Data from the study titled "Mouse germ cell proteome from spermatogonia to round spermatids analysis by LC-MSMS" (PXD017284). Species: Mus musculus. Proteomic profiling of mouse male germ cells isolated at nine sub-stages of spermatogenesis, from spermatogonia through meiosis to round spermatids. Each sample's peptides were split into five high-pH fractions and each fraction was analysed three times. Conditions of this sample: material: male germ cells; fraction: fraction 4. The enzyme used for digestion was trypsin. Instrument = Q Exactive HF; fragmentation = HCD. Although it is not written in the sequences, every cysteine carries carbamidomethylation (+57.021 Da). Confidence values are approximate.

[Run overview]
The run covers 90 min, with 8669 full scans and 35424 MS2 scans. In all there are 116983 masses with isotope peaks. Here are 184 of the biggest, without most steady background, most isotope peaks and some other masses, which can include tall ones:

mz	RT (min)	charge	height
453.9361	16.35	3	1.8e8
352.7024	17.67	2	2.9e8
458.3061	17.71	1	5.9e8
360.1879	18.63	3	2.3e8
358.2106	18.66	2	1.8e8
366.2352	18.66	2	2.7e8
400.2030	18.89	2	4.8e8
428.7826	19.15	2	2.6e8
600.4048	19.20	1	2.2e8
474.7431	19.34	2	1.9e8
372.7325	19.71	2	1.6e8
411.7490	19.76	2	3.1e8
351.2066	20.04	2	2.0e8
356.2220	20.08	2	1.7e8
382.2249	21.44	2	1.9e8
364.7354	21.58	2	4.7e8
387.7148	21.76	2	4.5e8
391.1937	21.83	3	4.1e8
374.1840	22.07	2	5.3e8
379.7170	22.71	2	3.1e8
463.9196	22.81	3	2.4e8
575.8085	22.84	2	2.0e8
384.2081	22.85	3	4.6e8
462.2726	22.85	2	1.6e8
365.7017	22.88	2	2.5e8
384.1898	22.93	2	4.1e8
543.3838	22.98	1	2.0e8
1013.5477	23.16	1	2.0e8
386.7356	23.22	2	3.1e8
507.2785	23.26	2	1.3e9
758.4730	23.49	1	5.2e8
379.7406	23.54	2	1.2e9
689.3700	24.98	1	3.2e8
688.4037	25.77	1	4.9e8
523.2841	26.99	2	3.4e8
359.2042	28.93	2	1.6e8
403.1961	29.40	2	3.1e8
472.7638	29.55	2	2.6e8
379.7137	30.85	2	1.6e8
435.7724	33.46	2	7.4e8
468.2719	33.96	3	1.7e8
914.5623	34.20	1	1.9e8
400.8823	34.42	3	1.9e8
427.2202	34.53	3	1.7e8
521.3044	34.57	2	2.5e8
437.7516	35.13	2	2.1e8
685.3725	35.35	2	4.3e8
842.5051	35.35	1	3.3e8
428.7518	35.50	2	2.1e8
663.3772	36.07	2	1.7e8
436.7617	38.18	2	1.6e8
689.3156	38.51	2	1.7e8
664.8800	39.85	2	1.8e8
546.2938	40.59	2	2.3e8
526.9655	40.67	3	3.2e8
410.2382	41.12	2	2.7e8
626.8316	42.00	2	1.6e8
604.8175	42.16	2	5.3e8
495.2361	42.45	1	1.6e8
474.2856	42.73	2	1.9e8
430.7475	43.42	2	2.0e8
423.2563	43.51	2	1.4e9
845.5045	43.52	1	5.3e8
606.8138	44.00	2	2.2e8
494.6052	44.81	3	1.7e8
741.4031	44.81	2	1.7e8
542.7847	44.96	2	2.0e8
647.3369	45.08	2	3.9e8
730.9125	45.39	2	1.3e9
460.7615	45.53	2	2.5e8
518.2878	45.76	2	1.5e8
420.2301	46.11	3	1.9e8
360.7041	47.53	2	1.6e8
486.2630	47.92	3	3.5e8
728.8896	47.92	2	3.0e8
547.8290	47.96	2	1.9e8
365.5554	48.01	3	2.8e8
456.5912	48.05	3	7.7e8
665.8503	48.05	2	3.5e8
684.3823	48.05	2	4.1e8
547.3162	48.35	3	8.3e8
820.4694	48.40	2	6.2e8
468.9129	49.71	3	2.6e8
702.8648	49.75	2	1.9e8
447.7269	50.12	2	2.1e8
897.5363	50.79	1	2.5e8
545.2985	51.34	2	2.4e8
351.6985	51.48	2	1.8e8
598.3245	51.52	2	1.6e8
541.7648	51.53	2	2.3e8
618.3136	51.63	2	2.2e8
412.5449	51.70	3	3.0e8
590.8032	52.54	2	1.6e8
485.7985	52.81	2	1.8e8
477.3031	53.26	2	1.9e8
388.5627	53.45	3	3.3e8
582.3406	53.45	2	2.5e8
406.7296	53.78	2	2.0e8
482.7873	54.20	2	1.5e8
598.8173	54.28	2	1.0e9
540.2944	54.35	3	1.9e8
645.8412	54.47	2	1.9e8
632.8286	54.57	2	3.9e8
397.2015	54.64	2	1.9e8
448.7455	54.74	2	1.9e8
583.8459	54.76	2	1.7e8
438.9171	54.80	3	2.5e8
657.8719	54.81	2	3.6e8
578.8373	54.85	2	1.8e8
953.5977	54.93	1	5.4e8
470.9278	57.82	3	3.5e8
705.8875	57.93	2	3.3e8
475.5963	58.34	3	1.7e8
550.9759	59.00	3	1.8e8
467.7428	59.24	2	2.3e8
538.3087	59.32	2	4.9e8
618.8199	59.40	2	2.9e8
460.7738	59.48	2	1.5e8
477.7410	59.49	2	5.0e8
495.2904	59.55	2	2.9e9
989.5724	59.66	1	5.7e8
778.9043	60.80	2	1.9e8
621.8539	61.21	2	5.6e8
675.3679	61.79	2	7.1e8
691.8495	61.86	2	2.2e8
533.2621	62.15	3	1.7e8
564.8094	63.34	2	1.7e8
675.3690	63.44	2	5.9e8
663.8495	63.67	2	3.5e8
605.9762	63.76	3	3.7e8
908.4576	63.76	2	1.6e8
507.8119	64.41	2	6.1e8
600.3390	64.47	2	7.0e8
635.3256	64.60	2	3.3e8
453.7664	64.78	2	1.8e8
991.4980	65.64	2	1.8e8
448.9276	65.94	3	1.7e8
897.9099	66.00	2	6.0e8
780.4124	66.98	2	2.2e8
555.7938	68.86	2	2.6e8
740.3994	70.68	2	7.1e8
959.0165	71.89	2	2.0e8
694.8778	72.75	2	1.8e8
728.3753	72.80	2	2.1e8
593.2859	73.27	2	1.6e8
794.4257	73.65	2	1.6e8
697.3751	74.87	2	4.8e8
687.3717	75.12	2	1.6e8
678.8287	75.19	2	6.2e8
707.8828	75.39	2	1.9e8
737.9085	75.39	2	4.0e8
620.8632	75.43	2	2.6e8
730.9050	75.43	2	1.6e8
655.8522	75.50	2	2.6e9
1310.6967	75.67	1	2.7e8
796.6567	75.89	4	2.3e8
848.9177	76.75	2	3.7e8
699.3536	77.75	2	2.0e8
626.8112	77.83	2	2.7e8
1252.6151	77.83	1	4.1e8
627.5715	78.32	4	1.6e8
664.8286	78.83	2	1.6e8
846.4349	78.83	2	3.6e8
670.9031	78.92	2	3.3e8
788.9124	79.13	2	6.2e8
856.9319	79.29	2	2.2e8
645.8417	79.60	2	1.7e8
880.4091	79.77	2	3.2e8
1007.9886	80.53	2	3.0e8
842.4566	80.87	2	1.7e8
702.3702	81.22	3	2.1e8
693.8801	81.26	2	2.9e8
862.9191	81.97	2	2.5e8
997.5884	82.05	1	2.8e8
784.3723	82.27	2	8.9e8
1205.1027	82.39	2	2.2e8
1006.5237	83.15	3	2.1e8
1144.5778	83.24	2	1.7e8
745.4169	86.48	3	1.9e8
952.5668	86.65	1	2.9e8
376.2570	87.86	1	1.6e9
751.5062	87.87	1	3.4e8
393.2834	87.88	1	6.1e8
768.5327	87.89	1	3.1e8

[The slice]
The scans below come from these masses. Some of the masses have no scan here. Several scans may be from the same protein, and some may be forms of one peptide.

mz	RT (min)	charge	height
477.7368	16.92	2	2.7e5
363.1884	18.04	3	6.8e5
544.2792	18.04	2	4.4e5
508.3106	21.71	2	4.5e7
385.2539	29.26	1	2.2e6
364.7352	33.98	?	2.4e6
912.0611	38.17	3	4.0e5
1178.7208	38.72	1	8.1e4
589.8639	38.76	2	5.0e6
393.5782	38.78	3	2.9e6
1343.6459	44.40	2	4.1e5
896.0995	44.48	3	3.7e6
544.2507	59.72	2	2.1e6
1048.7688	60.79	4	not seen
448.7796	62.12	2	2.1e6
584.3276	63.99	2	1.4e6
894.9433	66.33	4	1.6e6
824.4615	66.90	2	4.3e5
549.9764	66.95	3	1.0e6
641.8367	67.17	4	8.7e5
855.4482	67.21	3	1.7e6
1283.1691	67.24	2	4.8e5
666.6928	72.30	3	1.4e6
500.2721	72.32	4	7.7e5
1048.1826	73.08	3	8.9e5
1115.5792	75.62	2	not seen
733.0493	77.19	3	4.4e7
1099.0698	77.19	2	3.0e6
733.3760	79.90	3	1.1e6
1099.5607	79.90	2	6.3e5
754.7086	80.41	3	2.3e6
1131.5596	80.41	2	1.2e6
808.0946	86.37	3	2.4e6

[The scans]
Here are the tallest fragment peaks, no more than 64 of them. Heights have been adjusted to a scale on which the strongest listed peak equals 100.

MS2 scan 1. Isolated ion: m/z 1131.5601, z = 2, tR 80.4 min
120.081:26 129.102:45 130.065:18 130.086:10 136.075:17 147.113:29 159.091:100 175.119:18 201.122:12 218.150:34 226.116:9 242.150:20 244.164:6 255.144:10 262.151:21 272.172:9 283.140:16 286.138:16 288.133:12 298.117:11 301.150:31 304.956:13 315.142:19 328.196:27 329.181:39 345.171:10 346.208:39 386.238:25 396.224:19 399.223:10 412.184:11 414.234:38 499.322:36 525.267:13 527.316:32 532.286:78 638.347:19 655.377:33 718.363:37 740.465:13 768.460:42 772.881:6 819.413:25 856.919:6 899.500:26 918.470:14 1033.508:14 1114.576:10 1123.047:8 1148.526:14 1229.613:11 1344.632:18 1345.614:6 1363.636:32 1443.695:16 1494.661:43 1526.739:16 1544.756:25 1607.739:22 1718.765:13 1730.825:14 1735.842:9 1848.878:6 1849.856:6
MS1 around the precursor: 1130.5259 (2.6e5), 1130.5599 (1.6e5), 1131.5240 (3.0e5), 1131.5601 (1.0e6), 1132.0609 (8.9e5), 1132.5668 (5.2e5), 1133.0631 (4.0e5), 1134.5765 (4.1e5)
Explained peaks:
y_1 +K 147.113
y_2 +A 218.150
y_3 +Q 346.208
y_4 +W 532.286
y_5 +W 718.363
y_6 +T 819.413
y_7 +V 918.470
y_8 +D 1033.508
y_9 +D 1148.526
y_11 +SQ 1363.636
y_12 +M 1494.661
y_13 +I 1607.739
y_15 +LQ 1848.878
b_3 +KGD 301.150
b_4 +I 414.234
b_5 +L 527.316
b_6 +Q 655.377
b_7 +I 768.460
b_8 +M 899.500
b_10 +SQ 1114.576
b_11 +D 1229.613
b_12 +D 1344.632
b_13 +V 1443.695
b_14 +T 1544.756
b_14^2 772.881
b_15 +W 1730.825
y_1-H2O 129.102
y_1-NH3 130.086
y_2-NH3 201.122
y_3-H2O 328.196
y_3-NH3 329.181
y_11-H2O 1345.614
y_14-NH3 1718.765
b_3-H2O 283.140
b_4-H2O 396.224
b_6-NH3 638.347
b_14-H2O 1526.739
b_15-H2O^2 856.919
a_4 386.238
a_5 499.322
a_7 740.465
parent-NH3^2 1123.047
int LQ 242.150
int GDI 286.138
int TW 288.133
int WQ 315.142
int GDIL 399.223
imm W 159.091
Candidate sequences:
1. KGDILQIMSQDDVTWWQAK | 99%
Source protein: MAGUK p55 subfamily member 7 (Mpp7, Q8BVD5)

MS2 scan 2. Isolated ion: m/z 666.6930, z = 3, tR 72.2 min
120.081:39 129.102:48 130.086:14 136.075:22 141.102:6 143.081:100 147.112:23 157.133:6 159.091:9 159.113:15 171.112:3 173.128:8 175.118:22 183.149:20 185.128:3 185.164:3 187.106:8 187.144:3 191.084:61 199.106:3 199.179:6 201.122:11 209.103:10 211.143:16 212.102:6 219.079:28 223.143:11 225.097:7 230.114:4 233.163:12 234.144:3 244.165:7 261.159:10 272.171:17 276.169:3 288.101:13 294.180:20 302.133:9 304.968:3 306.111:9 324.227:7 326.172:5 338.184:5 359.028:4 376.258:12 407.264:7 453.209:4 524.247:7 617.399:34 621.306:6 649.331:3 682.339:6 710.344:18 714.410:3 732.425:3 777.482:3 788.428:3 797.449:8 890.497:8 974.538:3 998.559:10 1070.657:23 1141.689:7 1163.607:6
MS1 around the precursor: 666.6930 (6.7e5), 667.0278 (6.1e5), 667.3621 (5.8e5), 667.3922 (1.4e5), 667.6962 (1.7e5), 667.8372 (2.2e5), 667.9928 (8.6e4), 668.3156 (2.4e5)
Explained peaks:
y_1 +K 147.112
y_2 +F 294.180
y_3 +L 407.264
y_5 +PL 617.399
y_6 +D 732.425
y_9 +PLK 1070.657
y_10 +A 1141.689
y_14^2 797.449
y_16^2 +SV 890.497
b_2 +SM 219.079
b_3 +S 306.111
y_1-H2O 129.102
y_1-NH3 130.086
y_2-H2O 276.169
y_6-H2O 714.410
b_3-H2O 288.101
b_13-H2O^2 682.339
a_2 191.084
int SVD 302.133
int PLL 324.227
int DPL 326.172
int DLSH 453.209
imm F 120.081
Candidate sequences:
1. SMSVDLSHAPLKDPLLFK | 99%
Source protein: Bridge-like lipid transfer protein family member 3B (Bltp3b, A2RSJ4)

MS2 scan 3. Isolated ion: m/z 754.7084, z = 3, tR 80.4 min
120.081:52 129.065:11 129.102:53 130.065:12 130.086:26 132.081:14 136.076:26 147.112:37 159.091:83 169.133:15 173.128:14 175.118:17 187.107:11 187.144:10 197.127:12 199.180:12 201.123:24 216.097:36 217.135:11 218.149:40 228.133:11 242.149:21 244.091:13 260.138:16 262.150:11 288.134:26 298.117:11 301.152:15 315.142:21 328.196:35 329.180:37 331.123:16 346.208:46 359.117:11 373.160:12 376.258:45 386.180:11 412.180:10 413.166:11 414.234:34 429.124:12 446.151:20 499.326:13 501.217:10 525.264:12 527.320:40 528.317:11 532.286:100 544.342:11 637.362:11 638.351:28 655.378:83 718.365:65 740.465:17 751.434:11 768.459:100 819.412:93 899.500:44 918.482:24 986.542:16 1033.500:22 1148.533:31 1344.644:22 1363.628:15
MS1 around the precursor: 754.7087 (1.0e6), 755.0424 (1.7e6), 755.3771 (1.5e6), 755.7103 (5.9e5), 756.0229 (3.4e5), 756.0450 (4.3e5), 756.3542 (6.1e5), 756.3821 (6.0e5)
Same neutral mass as scan 1, at another charge and at about the same time. Shared peaks include scan 1's y_3, y_4, y_5, y_6, y_7, y_8, y_9 and y_11.
Explained peaks:
y_1 +K 147.112
y_2 +A 218.149
y_3 +Q 346.208
y_4 +W 532.286
y_5 +W 718.365
y_6 +T 819.412
y_7 +V 918.482
y_8 +D 1033.500
y_9 +D 1148.533
y_11 +SQ 1363.628
b_3 +KGD 301.152
b_4 +I 414.234
b_5 +L 527.320
b_6 +Q 655.378
b_6^2 328.196
b_7 +I 768.459
b_8 +M 899.500
b_9 +S 986.542
b_12 +QDD 1344.644
y_1-H2O 129.102
y_1-NH3 130.086
y_2-NH3 201.123
y_3-NH3 329.180
b_6-H2O 637.362
b_6-NH3 638.351
b_7-NH3 751.434
a_5 499.326
a_7 740.465
int SQ 216.097
int LQ 242.149
int QD 244.091
int TW-CO 260.138
int TW 288.134
int WQ 315.142
int SQD 331.123
int QDD 359.117
int WQA 386.180
int SQDD 446.151
imm W 159.091
Candidate sequences:
1. KGDILQIMSQDDVTWWQAK | 99%
Source protein: MAGUK p55 subfamily member 7 (Mpp7, Q8BVD5)

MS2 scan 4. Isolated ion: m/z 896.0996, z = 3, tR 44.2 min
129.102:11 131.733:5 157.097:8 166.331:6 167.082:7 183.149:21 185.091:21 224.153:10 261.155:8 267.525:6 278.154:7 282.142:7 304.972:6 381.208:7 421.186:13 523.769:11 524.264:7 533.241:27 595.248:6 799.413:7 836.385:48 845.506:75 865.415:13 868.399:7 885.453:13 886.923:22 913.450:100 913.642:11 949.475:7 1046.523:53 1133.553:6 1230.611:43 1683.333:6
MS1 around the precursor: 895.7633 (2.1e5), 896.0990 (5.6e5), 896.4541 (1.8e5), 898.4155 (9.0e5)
Explained peaks:
y_3 +GGK 261.155
y_4 +C 421.186
y_9 836.385
y_10 +L 949.475
y_11 +P 1046.523
y_11^2 523.769
y_12 +S 1133.553
y_13 +P 1230.611
y_19^2 886.923
b_6 533.241
b_10 913.450
y_1-H2O 129.102
a_10 885.453
int PS-CO 157.097
int PS-H2O 167.082
int PS 185.091
int PPS 282.142
Candidate sequences:
1. GGPPSHPSPVPPSSSSPSPLGGSTLCGGK via the M+1 peak | 90%
Source protein: Transcription initiation factor TFIID subunit 6 (Taf6, Q62311)

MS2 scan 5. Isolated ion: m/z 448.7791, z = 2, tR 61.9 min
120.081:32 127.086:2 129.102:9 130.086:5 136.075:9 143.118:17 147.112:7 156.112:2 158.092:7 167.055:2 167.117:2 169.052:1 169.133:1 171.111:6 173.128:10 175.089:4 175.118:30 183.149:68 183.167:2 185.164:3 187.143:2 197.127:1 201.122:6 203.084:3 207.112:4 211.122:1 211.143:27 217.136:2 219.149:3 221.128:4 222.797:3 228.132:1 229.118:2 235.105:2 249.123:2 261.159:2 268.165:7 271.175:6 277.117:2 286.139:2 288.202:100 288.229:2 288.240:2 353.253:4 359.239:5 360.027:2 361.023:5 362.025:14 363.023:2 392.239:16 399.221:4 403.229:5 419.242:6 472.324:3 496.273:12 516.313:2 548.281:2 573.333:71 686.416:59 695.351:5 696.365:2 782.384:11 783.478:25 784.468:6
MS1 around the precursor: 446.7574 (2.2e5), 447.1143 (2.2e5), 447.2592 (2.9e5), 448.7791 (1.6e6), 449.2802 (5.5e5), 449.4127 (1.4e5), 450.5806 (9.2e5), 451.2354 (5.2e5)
Explained peaks:
y_1 +R 175.118
y_2 +L 288.202
y_3 +D 403.229
y_4 +L 516.313
y_5 +G 573.333
y_6 +L 686.416
y_7^2 +P 392.239
b_2 +IP 211.143
y_1-NH3 158.092
y_2-NH3 271.175
a_2 183.149
int LG-CO 143.118
int LG 171.111
int LD-CO 201.122
int LD 229.118
int PLG 268.165
int GLD 286.139
int LGLD 399.221
int PLGLD 496.273
Candidate sequences:
1. IPLGLDLR | 99%
Source protein: SURP and G-patch domain-containing protein 2 (Sugp2, Q8CH09)

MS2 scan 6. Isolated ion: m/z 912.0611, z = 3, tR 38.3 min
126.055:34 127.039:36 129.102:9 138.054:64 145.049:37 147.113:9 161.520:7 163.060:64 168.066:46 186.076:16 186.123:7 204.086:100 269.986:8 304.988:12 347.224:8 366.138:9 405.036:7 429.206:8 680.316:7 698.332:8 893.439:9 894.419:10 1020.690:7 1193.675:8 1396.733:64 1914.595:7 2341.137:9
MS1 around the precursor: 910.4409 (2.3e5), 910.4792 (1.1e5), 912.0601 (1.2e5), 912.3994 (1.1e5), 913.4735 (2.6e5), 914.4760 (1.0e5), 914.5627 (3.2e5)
Explained peaks: -
Candidate sequences: unassigned

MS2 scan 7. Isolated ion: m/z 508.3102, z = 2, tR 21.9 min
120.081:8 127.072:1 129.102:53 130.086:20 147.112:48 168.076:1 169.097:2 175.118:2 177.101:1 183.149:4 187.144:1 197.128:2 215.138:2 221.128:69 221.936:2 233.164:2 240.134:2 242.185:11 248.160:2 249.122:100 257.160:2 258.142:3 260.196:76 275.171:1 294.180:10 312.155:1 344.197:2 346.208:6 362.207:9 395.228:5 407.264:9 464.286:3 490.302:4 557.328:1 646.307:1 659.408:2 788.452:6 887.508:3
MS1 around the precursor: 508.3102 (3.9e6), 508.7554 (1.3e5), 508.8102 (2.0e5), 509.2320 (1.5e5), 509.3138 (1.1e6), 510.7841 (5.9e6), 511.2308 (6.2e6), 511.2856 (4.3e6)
Explained peaks:
y_1 +K 147.112
y_2 +Q 275.171
y_3 +A 346.208
y_6 +SLI 659.408
y_7 +E 788.452
b_5 557.328
y_1-H2O 129.102
y_1-NH3 130.086
y_2-H2O 257.160
y_2-NH3 258.142
Candidate sequences:
1. KVESLIAQK | 99%
Source protein: Laminin subunit beta-1 (Lamb1, P02469)

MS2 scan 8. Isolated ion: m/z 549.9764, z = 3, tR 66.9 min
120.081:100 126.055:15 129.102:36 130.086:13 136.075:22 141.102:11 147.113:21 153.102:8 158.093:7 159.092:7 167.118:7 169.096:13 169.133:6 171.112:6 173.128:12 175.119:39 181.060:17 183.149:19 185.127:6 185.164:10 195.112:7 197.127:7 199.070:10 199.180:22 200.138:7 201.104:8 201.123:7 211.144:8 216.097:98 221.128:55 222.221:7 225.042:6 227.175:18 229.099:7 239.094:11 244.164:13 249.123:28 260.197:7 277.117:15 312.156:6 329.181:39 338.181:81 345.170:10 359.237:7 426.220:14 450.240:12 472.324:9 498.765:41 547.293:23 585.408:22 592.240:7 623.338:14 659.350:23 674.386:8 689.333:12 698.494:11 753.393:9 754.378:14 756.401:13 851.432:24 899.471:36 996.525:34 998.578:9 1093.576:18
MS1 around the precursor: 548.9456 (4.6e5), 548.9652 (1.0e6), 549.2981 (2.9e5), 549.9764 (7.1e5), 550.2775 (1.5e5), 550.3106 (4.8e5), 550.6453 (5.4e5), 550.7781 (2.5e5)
Explained peaks:
y_1 +R 175.119
y_2 +Y 338.181
y_5 +HVD 689.333
y_5^2 345.170
y_7 +PI 899.471
y_7^2 450.240
y_8 +P 996.525
y_8^2 498.765
y_9 +P 1093.576
y_9^2 547.293
b_2 +SQ 216.097
b_3 +L 329.181
y_1-NH3 158.093
b_2-NH3 199.070
b_3-NH3 312.156
int PP-CO 167.118
int LP-CO 183.149
int PP 195.112
int LI-CO 199.180
int LP 211.144
int LI 227.175
int PPIHVD 659.350
imm Y 136.075
Candidate sequences:
1. SQLILPPPIHVDYR | 99%
Source protein: General transcription factor IIH subunit 3 (Gtf2h3, Q8VD76)

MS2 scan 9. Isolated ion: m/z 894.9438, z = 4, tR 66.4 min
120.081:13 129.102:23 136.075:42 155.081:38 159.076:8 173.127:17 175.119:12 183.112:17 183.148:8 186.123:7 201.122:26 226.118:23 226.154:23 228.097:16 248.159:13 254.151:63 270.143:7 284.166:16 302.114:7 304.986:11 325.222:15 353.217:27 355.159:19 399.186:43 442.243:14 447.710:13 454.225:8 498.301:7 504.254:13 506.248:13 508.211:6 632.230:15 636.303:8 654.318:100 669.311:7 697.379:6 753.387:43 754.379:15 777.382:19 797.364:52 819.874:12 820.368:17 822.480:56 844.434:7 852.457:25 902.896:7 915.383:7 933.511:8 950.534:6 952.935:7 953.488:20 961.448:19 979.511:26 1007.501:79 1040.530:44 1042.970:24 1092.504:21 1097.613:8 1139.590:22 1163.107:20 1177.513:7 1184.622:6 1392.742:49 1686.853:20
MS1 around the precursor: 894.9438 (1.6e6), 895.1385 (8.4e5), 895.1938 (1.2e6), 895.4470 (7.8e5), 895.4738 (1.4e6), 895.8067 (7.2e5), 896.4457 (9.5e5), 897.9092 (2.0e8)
Explained peaks: -
Candidate sequences: no confident match

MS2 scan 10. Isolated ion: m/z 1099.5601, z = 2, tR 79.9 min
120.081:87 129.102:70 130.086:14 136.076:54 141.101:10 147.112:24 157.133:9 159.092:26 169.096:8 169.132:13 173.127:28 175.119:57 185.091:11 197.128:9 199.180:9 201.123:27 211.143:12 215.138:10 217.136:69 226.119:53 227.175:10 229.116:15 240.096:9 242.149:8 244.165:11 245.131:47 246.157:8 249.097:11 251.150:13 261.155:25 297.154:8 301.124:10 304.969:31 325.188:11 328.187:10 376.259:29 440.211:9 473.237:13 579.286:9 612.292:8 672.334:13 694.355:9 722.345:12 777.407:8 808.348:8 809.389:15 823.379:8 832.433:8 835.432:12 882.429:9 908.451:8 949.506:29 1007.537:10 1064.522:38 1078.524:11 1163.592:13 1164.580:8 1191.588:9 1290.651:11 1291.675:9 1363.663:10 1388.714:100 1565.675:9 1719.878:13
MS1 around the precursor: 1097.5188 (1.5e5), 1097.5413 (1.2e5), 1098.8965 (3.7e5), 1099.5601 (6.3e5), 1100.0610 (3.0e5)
Explained peaks:
y_1 +K 147.112
y_2 +N 261.155
y_5 +YTF 672.334
y_6 +H 809.389
y_7 +V 908.451
y_8 +V 1007.537
b_2 +N[Deamidated]L 229.116
b_3 +V 328.187
b_6 +EQH 722.345
b_7 +I 835.432
b_9 +QD 1078.524
b_10 +I 1191.588
b_11 +V 1290.651
y_1-H2O 129.102
y_1-NH3 130.086
b_4-NH3 440.211
a_2 201.123
a_6 694.355
imm F 120.081
imm Y 136.076
Candidate sequences:
1. N[Deamidated]LVEQHIQDIVVHYTFNK | 95%
Source protein: Dolichyl-diphosphooligosaccharide--protein glycosyltransferase subunit 1 (Rpn1, Q91YQ5)

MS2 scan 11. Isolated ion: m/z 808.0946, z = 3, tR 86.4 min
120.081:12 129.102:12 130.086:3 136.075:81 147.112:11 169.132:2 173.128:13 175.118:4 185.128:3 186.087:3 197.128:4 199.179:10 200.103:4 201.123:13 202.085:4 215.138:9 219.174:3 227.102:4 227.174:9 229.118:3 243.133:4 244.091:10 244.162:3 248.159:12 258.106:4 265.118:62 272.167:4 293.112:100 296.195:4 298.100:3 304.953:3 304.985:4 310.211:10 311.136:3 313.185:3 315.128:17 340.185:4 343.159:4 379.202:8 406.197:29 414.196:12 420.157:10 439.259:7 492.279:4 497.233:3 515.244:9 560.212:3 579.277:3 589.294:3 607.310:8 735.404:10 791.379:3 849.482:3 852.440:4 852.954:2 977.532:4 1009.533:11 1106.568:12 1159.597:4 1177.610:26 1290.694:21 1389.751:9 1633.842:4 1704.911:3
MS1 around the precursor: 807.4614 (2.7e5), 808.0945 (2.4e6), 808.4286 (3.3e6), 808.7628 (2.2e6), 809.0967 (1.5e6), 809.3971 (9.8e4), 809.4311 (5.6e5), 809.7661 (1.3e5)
Explained peaks:
y_1 +K 147.112
y_2 +T 248.159
y_3 +M 379.202
y_4 +L 492.279
y_5 +D 607.310
y_6 +K 735.404
y_8 +EI 977.532
y_9 +E 1106.568
y_10 +A 1177.610
y_11 +I 1290.694
y_12 +V 1389.751
y_15^2 +ANE 852.440
b_2 +YE 293.112
b_3 +L 406.197
y_1-H2O 129.102
y_1-NH3 130.086
y_5-H2O 589.294
y_10-H2O 1159.597
a_2 265.118
int TV-CO 173.128
int IA 185.128
int AN 186.087
int LT-H2O 197.128
int LL-CO 199.179
int TV 201.123
int LT 215.138
int LL 227.174
int EV 229.118
int EL 243.133
int NE 244.091
int ANE 315.128
int NEV 343.159
int VANE 414.196
imm Y 136.075
Candidate sequences:
1. YELLTVANEVIAEEIKDLMTK | 99%
Source protein: General transcription factor IIH subunit 3 (Gtf2h3, Q8VD76)

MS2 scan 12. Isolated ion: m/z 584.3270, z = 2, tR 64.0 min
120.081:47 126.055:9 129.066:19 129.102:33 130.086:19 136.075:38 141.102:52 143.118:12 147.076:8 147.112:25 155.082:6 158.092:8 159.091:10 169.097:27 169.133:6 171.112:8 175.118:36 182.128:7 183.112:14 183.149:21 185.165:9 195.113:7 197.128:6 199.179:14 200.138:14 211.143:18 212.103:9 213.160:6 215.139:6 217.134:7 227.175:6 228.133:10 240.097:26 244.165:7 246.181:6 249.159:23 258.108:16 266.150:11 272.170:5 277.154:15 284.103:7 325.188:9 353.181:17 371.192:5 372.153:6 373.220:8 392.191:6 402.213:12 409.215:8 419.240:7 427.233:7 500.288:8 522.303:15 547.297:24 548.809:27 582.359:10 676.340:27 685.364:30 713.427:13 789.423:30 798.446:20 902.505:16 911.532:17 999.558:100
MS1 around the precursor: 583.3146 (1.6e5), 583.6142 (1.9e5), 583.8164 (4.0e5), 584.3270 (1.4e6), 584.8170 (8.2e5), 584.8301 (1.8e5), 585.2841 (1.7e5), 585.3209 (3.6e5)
Explained peaks:
y_1 +R 175.118
y_3 +PF 419.240
y_5 +GA 547.297
y_6 +E 676.340
y_7 +L 789.423
y_8 +L 902.505
y_9 +P 999.558
y_9^2 500.288
y_10^2 +P 548.809
b_2 +AP 169.097
b_3 +P 266.150
y_1-NH3 158.092
y_3-NH3 402.213
a_2 141.102
int GA 129.066
int PL-CO 183.149
int PP 195.113
int LL-CO 199.179
int PL 211.143
int LL 227.175
imm F 120.081
Candidate sequences:
1. APPLLEGAPFR | 99%
Source protein: Transcription initiation factor TFIID subunit 6 (Taf6, Q62311)
Probable second peptide in the scan: EQLLYLYAR (2+, m/z 584.82): b_2 258.108, b_3 371.192, y_3 409.215, y_4 522.303, y_5 685.364, y_6 798.446, y_7 911.532

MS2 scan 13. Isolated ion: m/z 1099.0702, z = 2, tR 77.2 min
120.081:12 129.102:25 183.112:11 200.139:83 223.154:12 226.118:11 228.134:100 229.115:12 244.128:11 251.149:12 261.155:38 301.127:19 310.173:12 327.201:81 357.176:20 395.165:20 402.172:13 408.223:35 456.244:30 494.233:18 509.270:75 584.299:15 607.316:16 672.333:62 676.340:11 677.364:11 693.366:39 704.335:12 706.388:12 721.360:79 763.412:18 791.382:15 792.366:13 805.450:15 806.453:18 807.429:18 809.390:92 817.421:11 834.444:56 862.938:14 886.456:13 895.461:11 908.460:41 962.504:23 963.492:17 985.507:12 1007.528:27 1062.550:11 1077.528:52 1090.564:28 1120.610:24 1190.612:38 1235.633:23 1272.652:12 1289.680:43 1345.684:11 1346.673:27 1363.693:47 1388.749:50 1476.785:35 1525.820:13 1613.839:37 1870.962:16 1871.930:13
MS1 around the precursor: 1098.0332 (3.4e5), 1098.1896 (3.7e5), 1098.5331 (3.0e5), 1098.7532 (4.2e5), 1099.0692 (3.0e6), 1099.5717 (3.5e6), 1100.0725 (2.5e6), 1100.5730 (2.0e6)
Against scan 10, the neutral mass is about 0.98 Da lighter. Recurring here: scan 10's y_2, y_5, y_6, y_7 and y_8. Shifted by that mass: scan 10's b_2 to 228.134, b_3 to 327.201, b_6 to 721.360, b_7 to 834.444, b_9 to 1077.528.
Explained peaks:
y_2 +NK 261.155
y_3 +F 408.223
y_4 +T 509.270
y_5 +Y 672.333
y_6 +H 809.390
y_7 +V 908.460
y_8 +V 1007.528
y_9 +I 1120.610
y_10 +D 1235.633
y_11 +Q 1363.693
y_12 +I 1476.785
y_13 +H 1613.839
y_13^2 807.429
y_16^2 +VEQ 985.507
b_2 +NL 228.134
b_3 +V 327.201
b_4 +E 456.244
b_5 +Q 584.299
b_6 +H 721.360
b_7 +I 834.444
b_8 +Q 962.504
b_9 +D 1077.528
b_10 +I 1190.612
b_11 +V 1289.680
b_12 +V 1388.749
b_13 +H 1525.820
b_13^2 763.412
b_15^2 +YT 895.461
y_1-H2O 129.102
y_2-NH3 244.128
y_6-H2O 791.382
y_6-NH3 792.366
y_11-H2O 1345.684
y_11-NH3 1346.673
y_14-NH3^2 862.938
b_3-NH3 310.173
b_6-NH3 704.335
b_7-NH3 817.421
b_11-NH3 1272.652
b_15-H2O^2 886.456
a_2 200.139
a_6 693.366
a_7 806.453
parent-NH3^2 1090.564
int HI-CO 223.154
int VE 229.115
int HI 251.149
int HY 301.127
int VEQ 357.176
int EQH 395.165
int VEQH 494.233
imm F 120.081
Candidate sequences:
1. NLVEQHIQDIVVHYTFNK | 99%
Source protein: Dolichyl-diphosphooligosaccharide--protein glycosyltransferase subunit 1 (Rpn1, Q91YQ5)

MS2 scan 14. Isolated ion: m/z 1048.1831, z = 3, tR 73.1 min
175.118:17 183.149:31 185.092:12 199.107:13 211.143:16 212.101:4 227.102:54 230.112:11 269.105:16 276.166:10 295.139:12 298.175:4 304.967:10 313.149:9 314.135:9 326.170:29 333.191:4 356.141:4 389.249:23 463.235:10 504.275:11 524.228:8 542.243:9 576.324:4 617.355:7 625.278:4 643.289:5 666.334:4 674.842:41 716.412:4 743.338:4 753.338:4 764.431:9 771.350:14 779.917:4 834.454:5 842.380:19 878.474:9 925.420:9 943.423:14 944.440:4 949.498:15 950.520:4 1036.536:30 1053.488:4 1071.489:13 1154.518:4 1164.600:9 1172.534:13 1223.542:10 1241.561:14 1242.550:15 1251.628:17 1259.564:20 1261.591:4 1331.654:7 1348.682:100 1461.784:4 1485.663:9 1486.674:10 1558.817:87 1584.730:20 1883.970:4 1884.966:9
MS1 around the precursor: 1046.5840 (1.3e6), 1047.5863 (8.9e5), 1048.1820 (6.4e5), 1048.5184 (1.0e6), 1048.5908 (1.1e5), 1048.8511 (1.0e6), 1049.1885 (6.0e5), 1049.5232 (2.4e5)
Explained peaks:
y_1 +R 175.118
y_2 +T 276.166
y_3 +I 389.249
y_4 +D 504.275
y_5 +L 617.355
y_6 +F 764.431
y_7 +N 878.474
y_8 +A 949.498
y_9 +S 1036.536
y_10 +Q 1164.600
y_11 +S 1251.628
y_12 +P 1348.682
y_12^2 674.842
y_13 +L 1461.784
y_14 +P 1558.817
y_14^2 779.917
y_17 +PEV 1883.970
b_2 +MH 269.105
b_3 +S 356.141
b_5 +SV 542.243
b_6 +T 643.289
b_7 +Q 771.350
b_8 +A 842.380
b_9 +T 943.423
b_10 +Q 1071.489
b_11 +T 1172.534
b_12 +S 1259.564
b_14 +PE 1485.663
b_14^2 743.338
b_15 +V 1584.730
y_12-NH3 1331.654
y_12-NH3^2 666.334
b_5-H2O 524.228
b_6-H2O 625.278
b_7-H2O 753.338
b_9-H2O 925.420
b_10-H2O 1053.488
b_11-H2O 1154.518
b_12-H2O 1241.561
b_12-NH3 1242.550
int PL-CO 183.149
int SP 185.092
int PE-CO 199.107
int PL 211.143
int TQ-H2O 212.101
int PE 227.102
int TQ 230.112
int PSQ-H2O 295.139
int LPS 298.175
int PSQ 313.149
int SPE 314.135
int PEV 326.170
b_14 iso1 1486.674
y_17 iso1 1884.966
Candidate sequences:
1. MHSSVTQATQTSPEVPLPSQSANFLDITR | 99%
Source protein: Bridge-like lipid transfer protein family member 3B (Bltp3b, A2RSJ4)

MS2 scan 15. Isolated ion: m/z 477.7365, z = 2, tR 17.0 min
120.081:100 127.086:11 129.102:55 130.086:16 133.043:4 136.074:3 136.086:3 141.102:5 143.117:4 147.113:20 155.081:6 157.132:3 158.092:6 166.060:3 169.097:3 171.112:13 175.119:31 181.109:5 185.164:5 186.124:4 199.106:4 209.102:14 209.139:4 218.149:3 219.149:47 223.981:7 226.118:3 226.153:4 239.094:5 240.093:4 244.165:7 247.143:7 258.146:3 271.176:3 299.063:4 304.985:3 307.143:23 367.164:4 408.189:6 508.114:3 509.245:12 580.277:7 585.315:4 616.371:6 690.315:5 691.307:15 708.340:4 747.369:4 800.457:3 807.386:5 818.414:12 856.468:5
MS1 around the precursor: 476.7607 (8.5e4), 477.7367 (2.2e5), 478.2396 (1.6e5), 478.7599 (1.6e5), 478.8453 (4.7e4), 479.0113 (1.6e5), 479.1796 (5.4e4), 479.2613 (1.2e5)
Explained peaks:
y_1 +K 147.113
y_2 +C 307.143
y_3 +T 408.189
y_4 +T 509.245
y_5 +A 580.277
y_6 +Q 708.340
b_2 +FV 247.143
y_1-H2O 129.102
y_1-NH3 130.086
y_6-H2O 690.315
y_6-NH3 691.307
a_2 219.149
imm F 120.081
imm C(cam) 133.043
Candidate sequences:
1. FVQATTCK | 99%
Source protein: [F-actin]-monooxygenase MICAL3 (Mical3, Q8CJ19) (or a close relative)

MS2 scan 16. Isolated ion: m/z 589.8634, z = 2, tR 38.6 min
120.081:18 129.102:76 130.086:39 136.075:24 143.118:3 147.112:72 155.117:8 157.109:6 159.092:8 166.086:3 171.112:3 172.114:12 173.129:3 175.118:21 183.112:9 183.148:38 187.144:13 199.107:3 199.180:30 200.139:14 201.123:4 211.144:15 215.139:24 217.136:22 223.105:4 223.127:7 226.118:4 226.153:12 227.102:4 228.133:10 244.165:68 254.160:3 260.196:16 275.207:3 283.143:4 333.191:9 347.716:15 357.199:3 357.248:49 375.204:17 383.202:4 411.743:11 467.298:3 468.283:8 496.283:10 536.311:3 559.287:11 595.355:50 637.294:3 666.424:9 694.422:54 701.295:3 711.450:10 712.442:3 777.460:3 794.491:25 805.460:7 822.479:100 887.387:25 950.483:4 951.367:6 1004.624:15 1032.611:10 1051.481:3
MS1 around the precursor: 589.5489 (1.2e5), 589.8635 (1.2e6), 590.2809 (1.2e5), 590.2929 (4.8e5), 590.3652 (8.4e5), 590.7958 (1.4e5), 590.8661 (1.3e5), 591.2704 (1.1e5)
Explained peaks:
y_1 +K 147.112
y_2 +L 260.196
y_3 +P 357.248
b_2 +RP 254.160
b_3 +E 383.202
b_4 +I 496.283
b_5 +V 595.355
b_6 +V 694.422
b_6^2 347.716
b_7 +Q 822.479
b_7^2 411.743
b_9 +PL 1032.611
y_1-H2O 129.102
y_1-NH3 130.086
y_4-H2O 467.298
y_4-NH3 468.283
b_7-NH3 805.460
a_6 666.424
a_7 794.491
a_9 1004.624
int PL-CO 183.148
int PE-CO 199.107
int VQ-CO 200.139
int PL 211.144
int QP 226.118
int PE 227.102
int VQ 228.133
Candidate sequences:
1. RPEIVVQPLK | 99%
Source protein: MAGUK p55 subfamily member 7 (Mpp7, Q8BVD5)

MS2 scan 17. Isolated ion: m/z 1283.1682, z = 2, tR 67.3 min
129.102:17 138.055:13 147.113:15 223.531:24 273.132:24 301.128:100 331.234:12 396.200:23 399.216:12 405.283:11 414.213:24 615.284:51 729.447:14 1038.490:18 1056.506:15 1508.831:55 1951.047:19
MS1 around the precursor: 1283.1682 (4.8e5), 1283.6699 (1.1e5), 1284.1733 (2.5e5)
Explained peaks:
y_1 +K 147.113
y_3 +AI 331.234
y_7 729.447
y_14 1508.831
b_2 +HY 301.128
b_3 +I 414.213
b_5 +SN 615.284
b_9 1056.506
y_1-H2O 129.102
b_3-H2O 396.200
b_9-H2O 1038.490
a_2 273.132
Candidate sequences:
1. HYISNPSKEPVYLSGYGVELAIK via the M+1 peak | 90%
Source protein: UDP-glucose:glycoprotein glucosyltransferase 1 (Uggt1, Q6P5E4)

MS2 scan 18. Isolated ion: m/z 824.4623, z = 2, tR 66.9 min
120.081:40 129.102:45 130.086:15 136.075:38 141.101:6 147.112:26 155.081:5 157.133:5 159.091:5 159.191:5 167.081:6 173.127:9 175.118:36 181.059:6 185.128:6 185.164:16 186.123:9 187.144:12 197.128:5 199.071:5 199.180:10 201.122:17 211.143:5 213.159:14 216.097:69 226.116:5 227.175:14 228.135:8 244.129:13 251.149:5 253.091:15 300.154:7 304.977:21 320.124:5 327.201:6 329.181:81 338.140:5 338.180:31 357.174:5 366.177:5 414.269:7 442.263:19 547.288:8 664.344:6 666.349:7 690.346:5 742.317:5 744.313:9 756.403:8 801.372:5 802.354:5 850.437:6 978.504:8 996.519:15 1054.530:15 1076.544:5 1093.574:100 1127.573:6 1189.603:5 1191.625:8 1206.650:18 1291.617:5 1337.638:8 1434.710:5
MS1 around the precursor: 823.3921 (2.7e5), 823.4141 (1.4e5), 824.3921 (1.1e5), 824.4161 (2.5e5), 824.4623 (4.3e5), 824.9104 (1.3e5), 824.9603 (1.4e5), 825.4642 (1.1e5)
The same neutral mass as scan 8, in a different charge state and at about the same time. Shared peaks include scan 8's b_2, b_3, y_1, y_2, y_8, y_9 and y_9^2.
Explained peaks:
y_1 +R 175.118
y_2 +Y 338.180
y_8 996.519
y_9 +P 1093.574
y_9^2 547.288
y_10 +L 1206.650
b_2 +SQ 216.097
b_3 +L 329.181
b_4 +I 442.263
y_8-H2O 978.504
y_9-NH3 1076.544
b_2-NH3 199.071
a_4 414.269
int LI-CO 199.180
int LP 211.143
int LI 227.175
int IH 251.149
imm Y 136.075
Candidate sequences:
1. SQLILPPPIHVDYR | 99%
Source protein: General transcription factor IIH subunit 3 (Gtf2h3, Q8VD76)

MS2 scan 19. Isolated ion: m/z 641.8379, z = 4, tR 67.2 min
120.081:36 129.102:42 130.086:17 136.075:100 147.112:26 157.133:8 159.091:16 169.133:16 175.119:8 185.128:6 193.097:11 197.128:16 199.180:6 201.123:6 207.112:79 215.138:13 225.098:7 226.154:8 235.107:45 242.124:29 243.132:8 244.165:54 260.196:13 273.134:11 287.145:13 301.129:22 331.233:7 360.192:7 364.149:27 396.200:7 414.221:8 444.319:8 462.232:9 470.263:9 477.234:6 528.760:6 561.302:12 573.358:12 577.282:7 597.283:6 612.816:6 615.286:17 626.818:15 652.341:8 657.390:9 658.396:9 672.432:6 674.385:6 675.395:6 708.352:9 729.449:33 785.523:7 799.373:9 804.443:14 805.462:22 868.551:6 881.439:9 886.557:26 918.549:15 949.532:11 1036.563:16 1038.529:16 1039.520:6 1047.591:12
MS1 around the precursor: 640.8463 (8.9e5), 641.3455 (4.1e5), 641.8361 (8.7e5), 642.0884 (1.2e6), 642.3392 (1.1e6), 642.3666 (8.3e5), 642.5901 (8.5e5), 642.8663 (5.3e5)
Explained peaks:
y_1 +K 147.112
y_2 +I 260.196
y_3 +A 331.233
y_4 +L 444.319
y_5 +E 573.358
y_6 +V 672.432
y_7 +G 729.449
y_9 +GY 949.532
y_10 +S 1036.563
b_2 +HY 301.129
b_5 +ISN 615.286
b_7 +PS 799.373
b_9^2 +KE 528.760
b_10^2 +P 577.282
b_11^2 +V 626.818
b_12^2 +Y 708.352
y_1-H2O 129.102
y_1-NH3 130.086
b_3-H2O 396.200
b_4-H2O^2 242.124
b_5-H2O 597.283
a_2 273.134
int PVY 360.192
imm Y 136.075
Candidate sequences:
1. HYISNPSKEPVYLSGYGVELAIK | 99%
Source protein: UDP-glucose:glycoprotein glucosyltransferase 1 (Uggt1, Q6P5E4)

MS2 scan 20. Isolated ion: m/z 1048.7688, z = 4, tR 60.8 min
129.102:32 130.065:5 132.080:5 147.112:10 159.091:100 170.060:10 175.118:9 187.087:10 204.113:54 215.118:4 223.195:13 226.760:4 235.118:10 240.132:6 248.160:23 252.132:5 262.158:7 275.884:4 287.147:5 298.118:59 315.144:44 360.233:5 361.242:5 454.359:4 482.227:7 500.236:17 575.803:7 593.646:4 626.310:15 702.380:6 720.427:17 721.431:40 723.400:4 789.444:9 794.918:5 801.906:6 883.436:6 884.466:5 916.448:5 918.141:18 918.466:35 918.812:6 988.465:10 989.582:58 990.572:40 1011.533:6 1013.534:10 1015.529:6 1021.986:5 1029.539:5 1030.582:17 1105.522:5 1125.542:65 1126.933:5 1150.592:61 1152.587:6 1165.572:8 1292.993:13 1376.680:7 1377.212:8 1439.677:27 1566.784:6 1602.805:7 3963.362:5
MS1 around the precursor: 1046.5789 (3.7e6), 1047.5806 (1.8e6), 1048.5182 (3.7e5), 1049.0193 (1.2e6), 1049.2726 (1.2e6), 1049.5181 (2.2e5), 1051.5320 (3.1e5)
Explained peaks:
y_1 +K 147.112
y_2 +T 248.160
y_3 +I 361.242
y_6 +YQA 723.400
y_7 +C 883.436
y_10 +PAV 1150.592
y_10^2 575.803
y_23^2 1376.680
y_23^3 918.141
y_34^3 1292.993
b_2 +WQ 315.144
b_13 1439.677
y_1-H2O 129.102
b_2-NH3 298.118
a_2 287.147
int PTATE 500.236
int PVKDAD 626.310
imm W 159.091
Candidate sequences:
1. WQPTATEPVKDADPHFHHFLLSQTEKPAVCYQAITK via the M+1 peak | 60%
Source protein: Cytokine-like nuclear factor N-PAC (Glyr1, Q922P9), if the peptide is right

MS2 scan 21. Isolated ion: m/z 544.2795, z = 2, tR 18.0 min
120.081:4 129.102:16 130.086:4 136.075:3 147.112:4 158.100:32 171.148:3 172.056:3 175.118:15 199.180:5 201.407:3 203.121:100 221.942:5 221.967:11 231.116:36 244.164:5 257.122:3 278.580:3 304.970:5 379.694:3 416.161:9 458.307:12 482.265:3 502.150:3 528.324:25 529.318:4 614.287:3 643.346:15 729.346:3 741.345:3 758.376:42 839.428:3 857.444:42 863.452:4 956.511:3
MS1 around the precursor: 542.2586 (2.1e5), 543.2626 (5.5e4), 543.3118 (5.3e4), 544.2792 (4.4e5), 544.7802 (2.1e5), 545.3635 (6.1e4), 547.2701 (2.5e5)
Explained peaks:
y_1 +R 175.118
y_7 857.444
y_8 +V 956.511
b_2 +MV 231.116
y_7-H2O 839.428
a_2 203.121
Candidate sequences:
1. MVQPITDQR | 85%
Source protein: Glutamine rich 2 (Qrich2, A0A140LIY9)

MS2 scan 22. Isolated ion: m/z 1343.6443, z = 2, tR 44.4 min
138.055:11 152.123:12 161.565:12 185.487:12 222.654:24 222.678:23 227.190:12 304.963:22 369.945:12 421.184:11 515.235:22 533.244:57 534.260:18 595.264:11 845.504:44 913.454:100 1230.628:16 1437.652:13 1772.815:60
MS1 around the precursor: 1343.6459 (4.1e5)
Explained peaks:
y_4 421.184
y_13 1230.628
y_19 1772.815
b_6 533.244
b_10 913.454
b_6-H2O 515.235
b_16-H2O 1437.652
Candidate sequences:
1. GGPPSHPSPVPPSSSSPSPLGGSTLCGGK via the M+1 peak | 60%
Source protein: Transcription initiation factor TFIID subunit 6 (Taf6, Q62311), if the peptide is right

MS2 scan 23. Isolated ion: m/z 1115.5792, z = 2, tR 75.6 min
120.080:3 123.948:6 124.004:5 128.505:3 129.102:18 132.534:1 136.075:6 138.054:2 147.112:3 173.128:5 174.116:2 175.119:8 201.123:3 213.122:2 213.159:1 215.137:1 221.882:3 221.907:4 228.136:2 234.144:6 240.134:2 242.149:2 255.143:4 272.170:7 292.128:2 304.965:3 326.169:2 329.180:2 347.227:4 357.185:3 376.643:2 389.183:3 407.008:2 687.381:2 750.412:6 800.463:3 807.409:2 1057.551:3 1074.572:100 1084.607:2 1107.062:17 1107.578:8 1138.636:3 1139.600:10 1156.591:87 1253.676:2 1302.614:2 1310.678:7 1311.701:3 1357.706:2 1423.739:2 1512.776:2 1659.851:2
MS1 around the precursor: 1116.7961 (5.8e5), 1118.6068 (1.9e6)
Explained peaks:
y_1 +R 175.119
y_2 +P 272.170
y_6 807.409
y_9 +PGL 1074.572
b_3 +RAE 357.185
b_11 1156.591
b_13 +PG 1310.678
b_14 +L 1423.739
y_2-NH3 255.143
y_9-NH3 1057.551
parent-NH3^2 1107.062
int SI-CO 173.128
int SI 201.123
int LQ 242.149
int YQ 292.128
int LQS 329.180
imm Y 136.075
Candidate sequences:
1. RAEALQSIATDPGLYQMLPR | 90%
Source protein: Transcription initiation factor TFIID subunit 6 (Taf6, Q62311)

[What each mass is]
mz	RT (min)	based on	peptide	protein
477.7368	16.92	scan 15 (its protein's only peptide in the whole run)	FVQATTCK	Mical3 (or a close relative) (rests on one peptide)
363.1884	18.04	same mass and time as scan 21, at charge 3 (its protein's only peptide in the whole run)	MVQPITDQR	Qrich2 (rests on one peptide)
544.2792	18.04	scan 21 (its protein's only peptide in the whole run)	MVQPITDQR	Qrich2 (rests on one peptide)
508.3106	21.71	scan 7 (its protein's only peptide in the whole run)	KVESLIAQK	Lamb1 (rests on one peptide)
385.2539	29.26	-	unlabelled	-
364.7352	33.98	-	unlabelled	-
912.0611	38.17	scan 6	unlabelled	-
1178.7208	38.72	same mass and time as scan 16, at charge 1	RPEIVVQPLK	Mpp7
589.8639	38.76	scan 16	RPEIVVQPLK	Mpp7
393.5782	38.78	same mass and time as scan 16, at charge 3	RPEIVVQPLK	Mpp7
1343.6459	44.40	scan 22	GGPPSHPSPVPPSSSSPSPLGGSTLCGGK via the M+1 peak (uncertain)	Taf6, if the peptide is right
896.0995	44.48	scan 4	GGPPSHPSPVPPSSSSPSPLGGSTLCGGK via the M+1 peak	Taf6
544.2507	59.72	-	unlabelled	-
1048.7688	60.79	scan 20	WQPTATEPVKDADPHFHHFLLSQTEKPAVCYQAITK via the M+1 peak (uncertain)	Glyr1, if the peptide is right
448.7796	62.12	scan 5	IPLGLDLR	Sugp2
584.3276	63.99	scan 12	APPLLEGAPFR	Taf6
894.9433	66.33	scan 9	unlabelled	-
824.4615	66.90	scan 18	SQLILPPPIHVDYR	Gtf2h3
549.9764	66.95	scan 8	SQLILPPPIHVDYR	Gtf2h3
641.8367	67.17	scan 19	HYISNPSKEPVYLSGYGVELAIK	Uggt1
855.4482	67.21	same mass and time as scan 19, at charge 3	HYISNPSKEPVYLSGYGVELAIK	Uggt1
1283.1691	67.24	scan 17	HYISNPSKEPVYLSGYGVELAIK via the M+1 peak	Uggt1
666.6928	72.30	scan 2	SMSVDLSHAPLKDPLLFK	Bltp3b
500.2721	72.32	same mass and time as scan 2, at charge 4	SMSVDLSHAPLKDPLLFK	Bltp3b
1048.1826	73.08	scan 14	MHSSVTQATQTSPEVPLPSQSANFLDITR	Bltp3b
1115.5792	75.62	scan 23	RAEALQSIATDPGLYQMLPR	Taf6
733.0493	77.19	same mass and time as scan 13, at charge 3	NLVEQHIQDIVVHYTFNK	Rpn1
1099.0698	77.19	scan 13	NLVEQHIQDIVVHYTFNK	Rpn1
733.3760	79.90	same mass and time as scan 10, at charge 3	N[Deamidated]LVEQHIQDIVVHYTFNK	Rpn1
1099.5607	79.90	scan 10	N[Deamidated]LVEQHIQDIVVHYTFNK	Rpn1
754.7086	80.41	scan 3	KGDILQIMSQDDVTWWQAK	Mpp7
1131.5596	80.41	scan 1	KGDILQIMSQDDVTWWQAK	Mpp7
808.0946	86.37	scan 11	YELLTVANEVIAEEIKDLMTK	Gtf2h3

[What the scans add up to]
- Scans 1, 3 and 16: 2 peptides of MAGUK p55 subfamily member 7 (Mpp7, Q8BVD5). These scans cover residues 258-276 and 302-311 of its 576 residues.
- Scans 2 and 14: 2 peptides of Bridge-like lipid transfer protein family member 3B (Bltp3b, A2RSJ4). These scans cover residues 932-949 and 1389-1417 of its 1457 residues.
- Scans 4, 12 and 23: 3 peptides of Transcription initiation factor TFIID subunit 6 (Taf6, Q62311). These scans cover residues 197-207, 239-258 and 619-647 of its 678 residues. Scan 22 may belong here too.
- Scans 8, 11 and 18: 2 peptides of General transcription factor IIH subunit 3 (Gtf2h3, Q8VD76). These scans cover residues 102-122 and 240-253 of its 309 residues.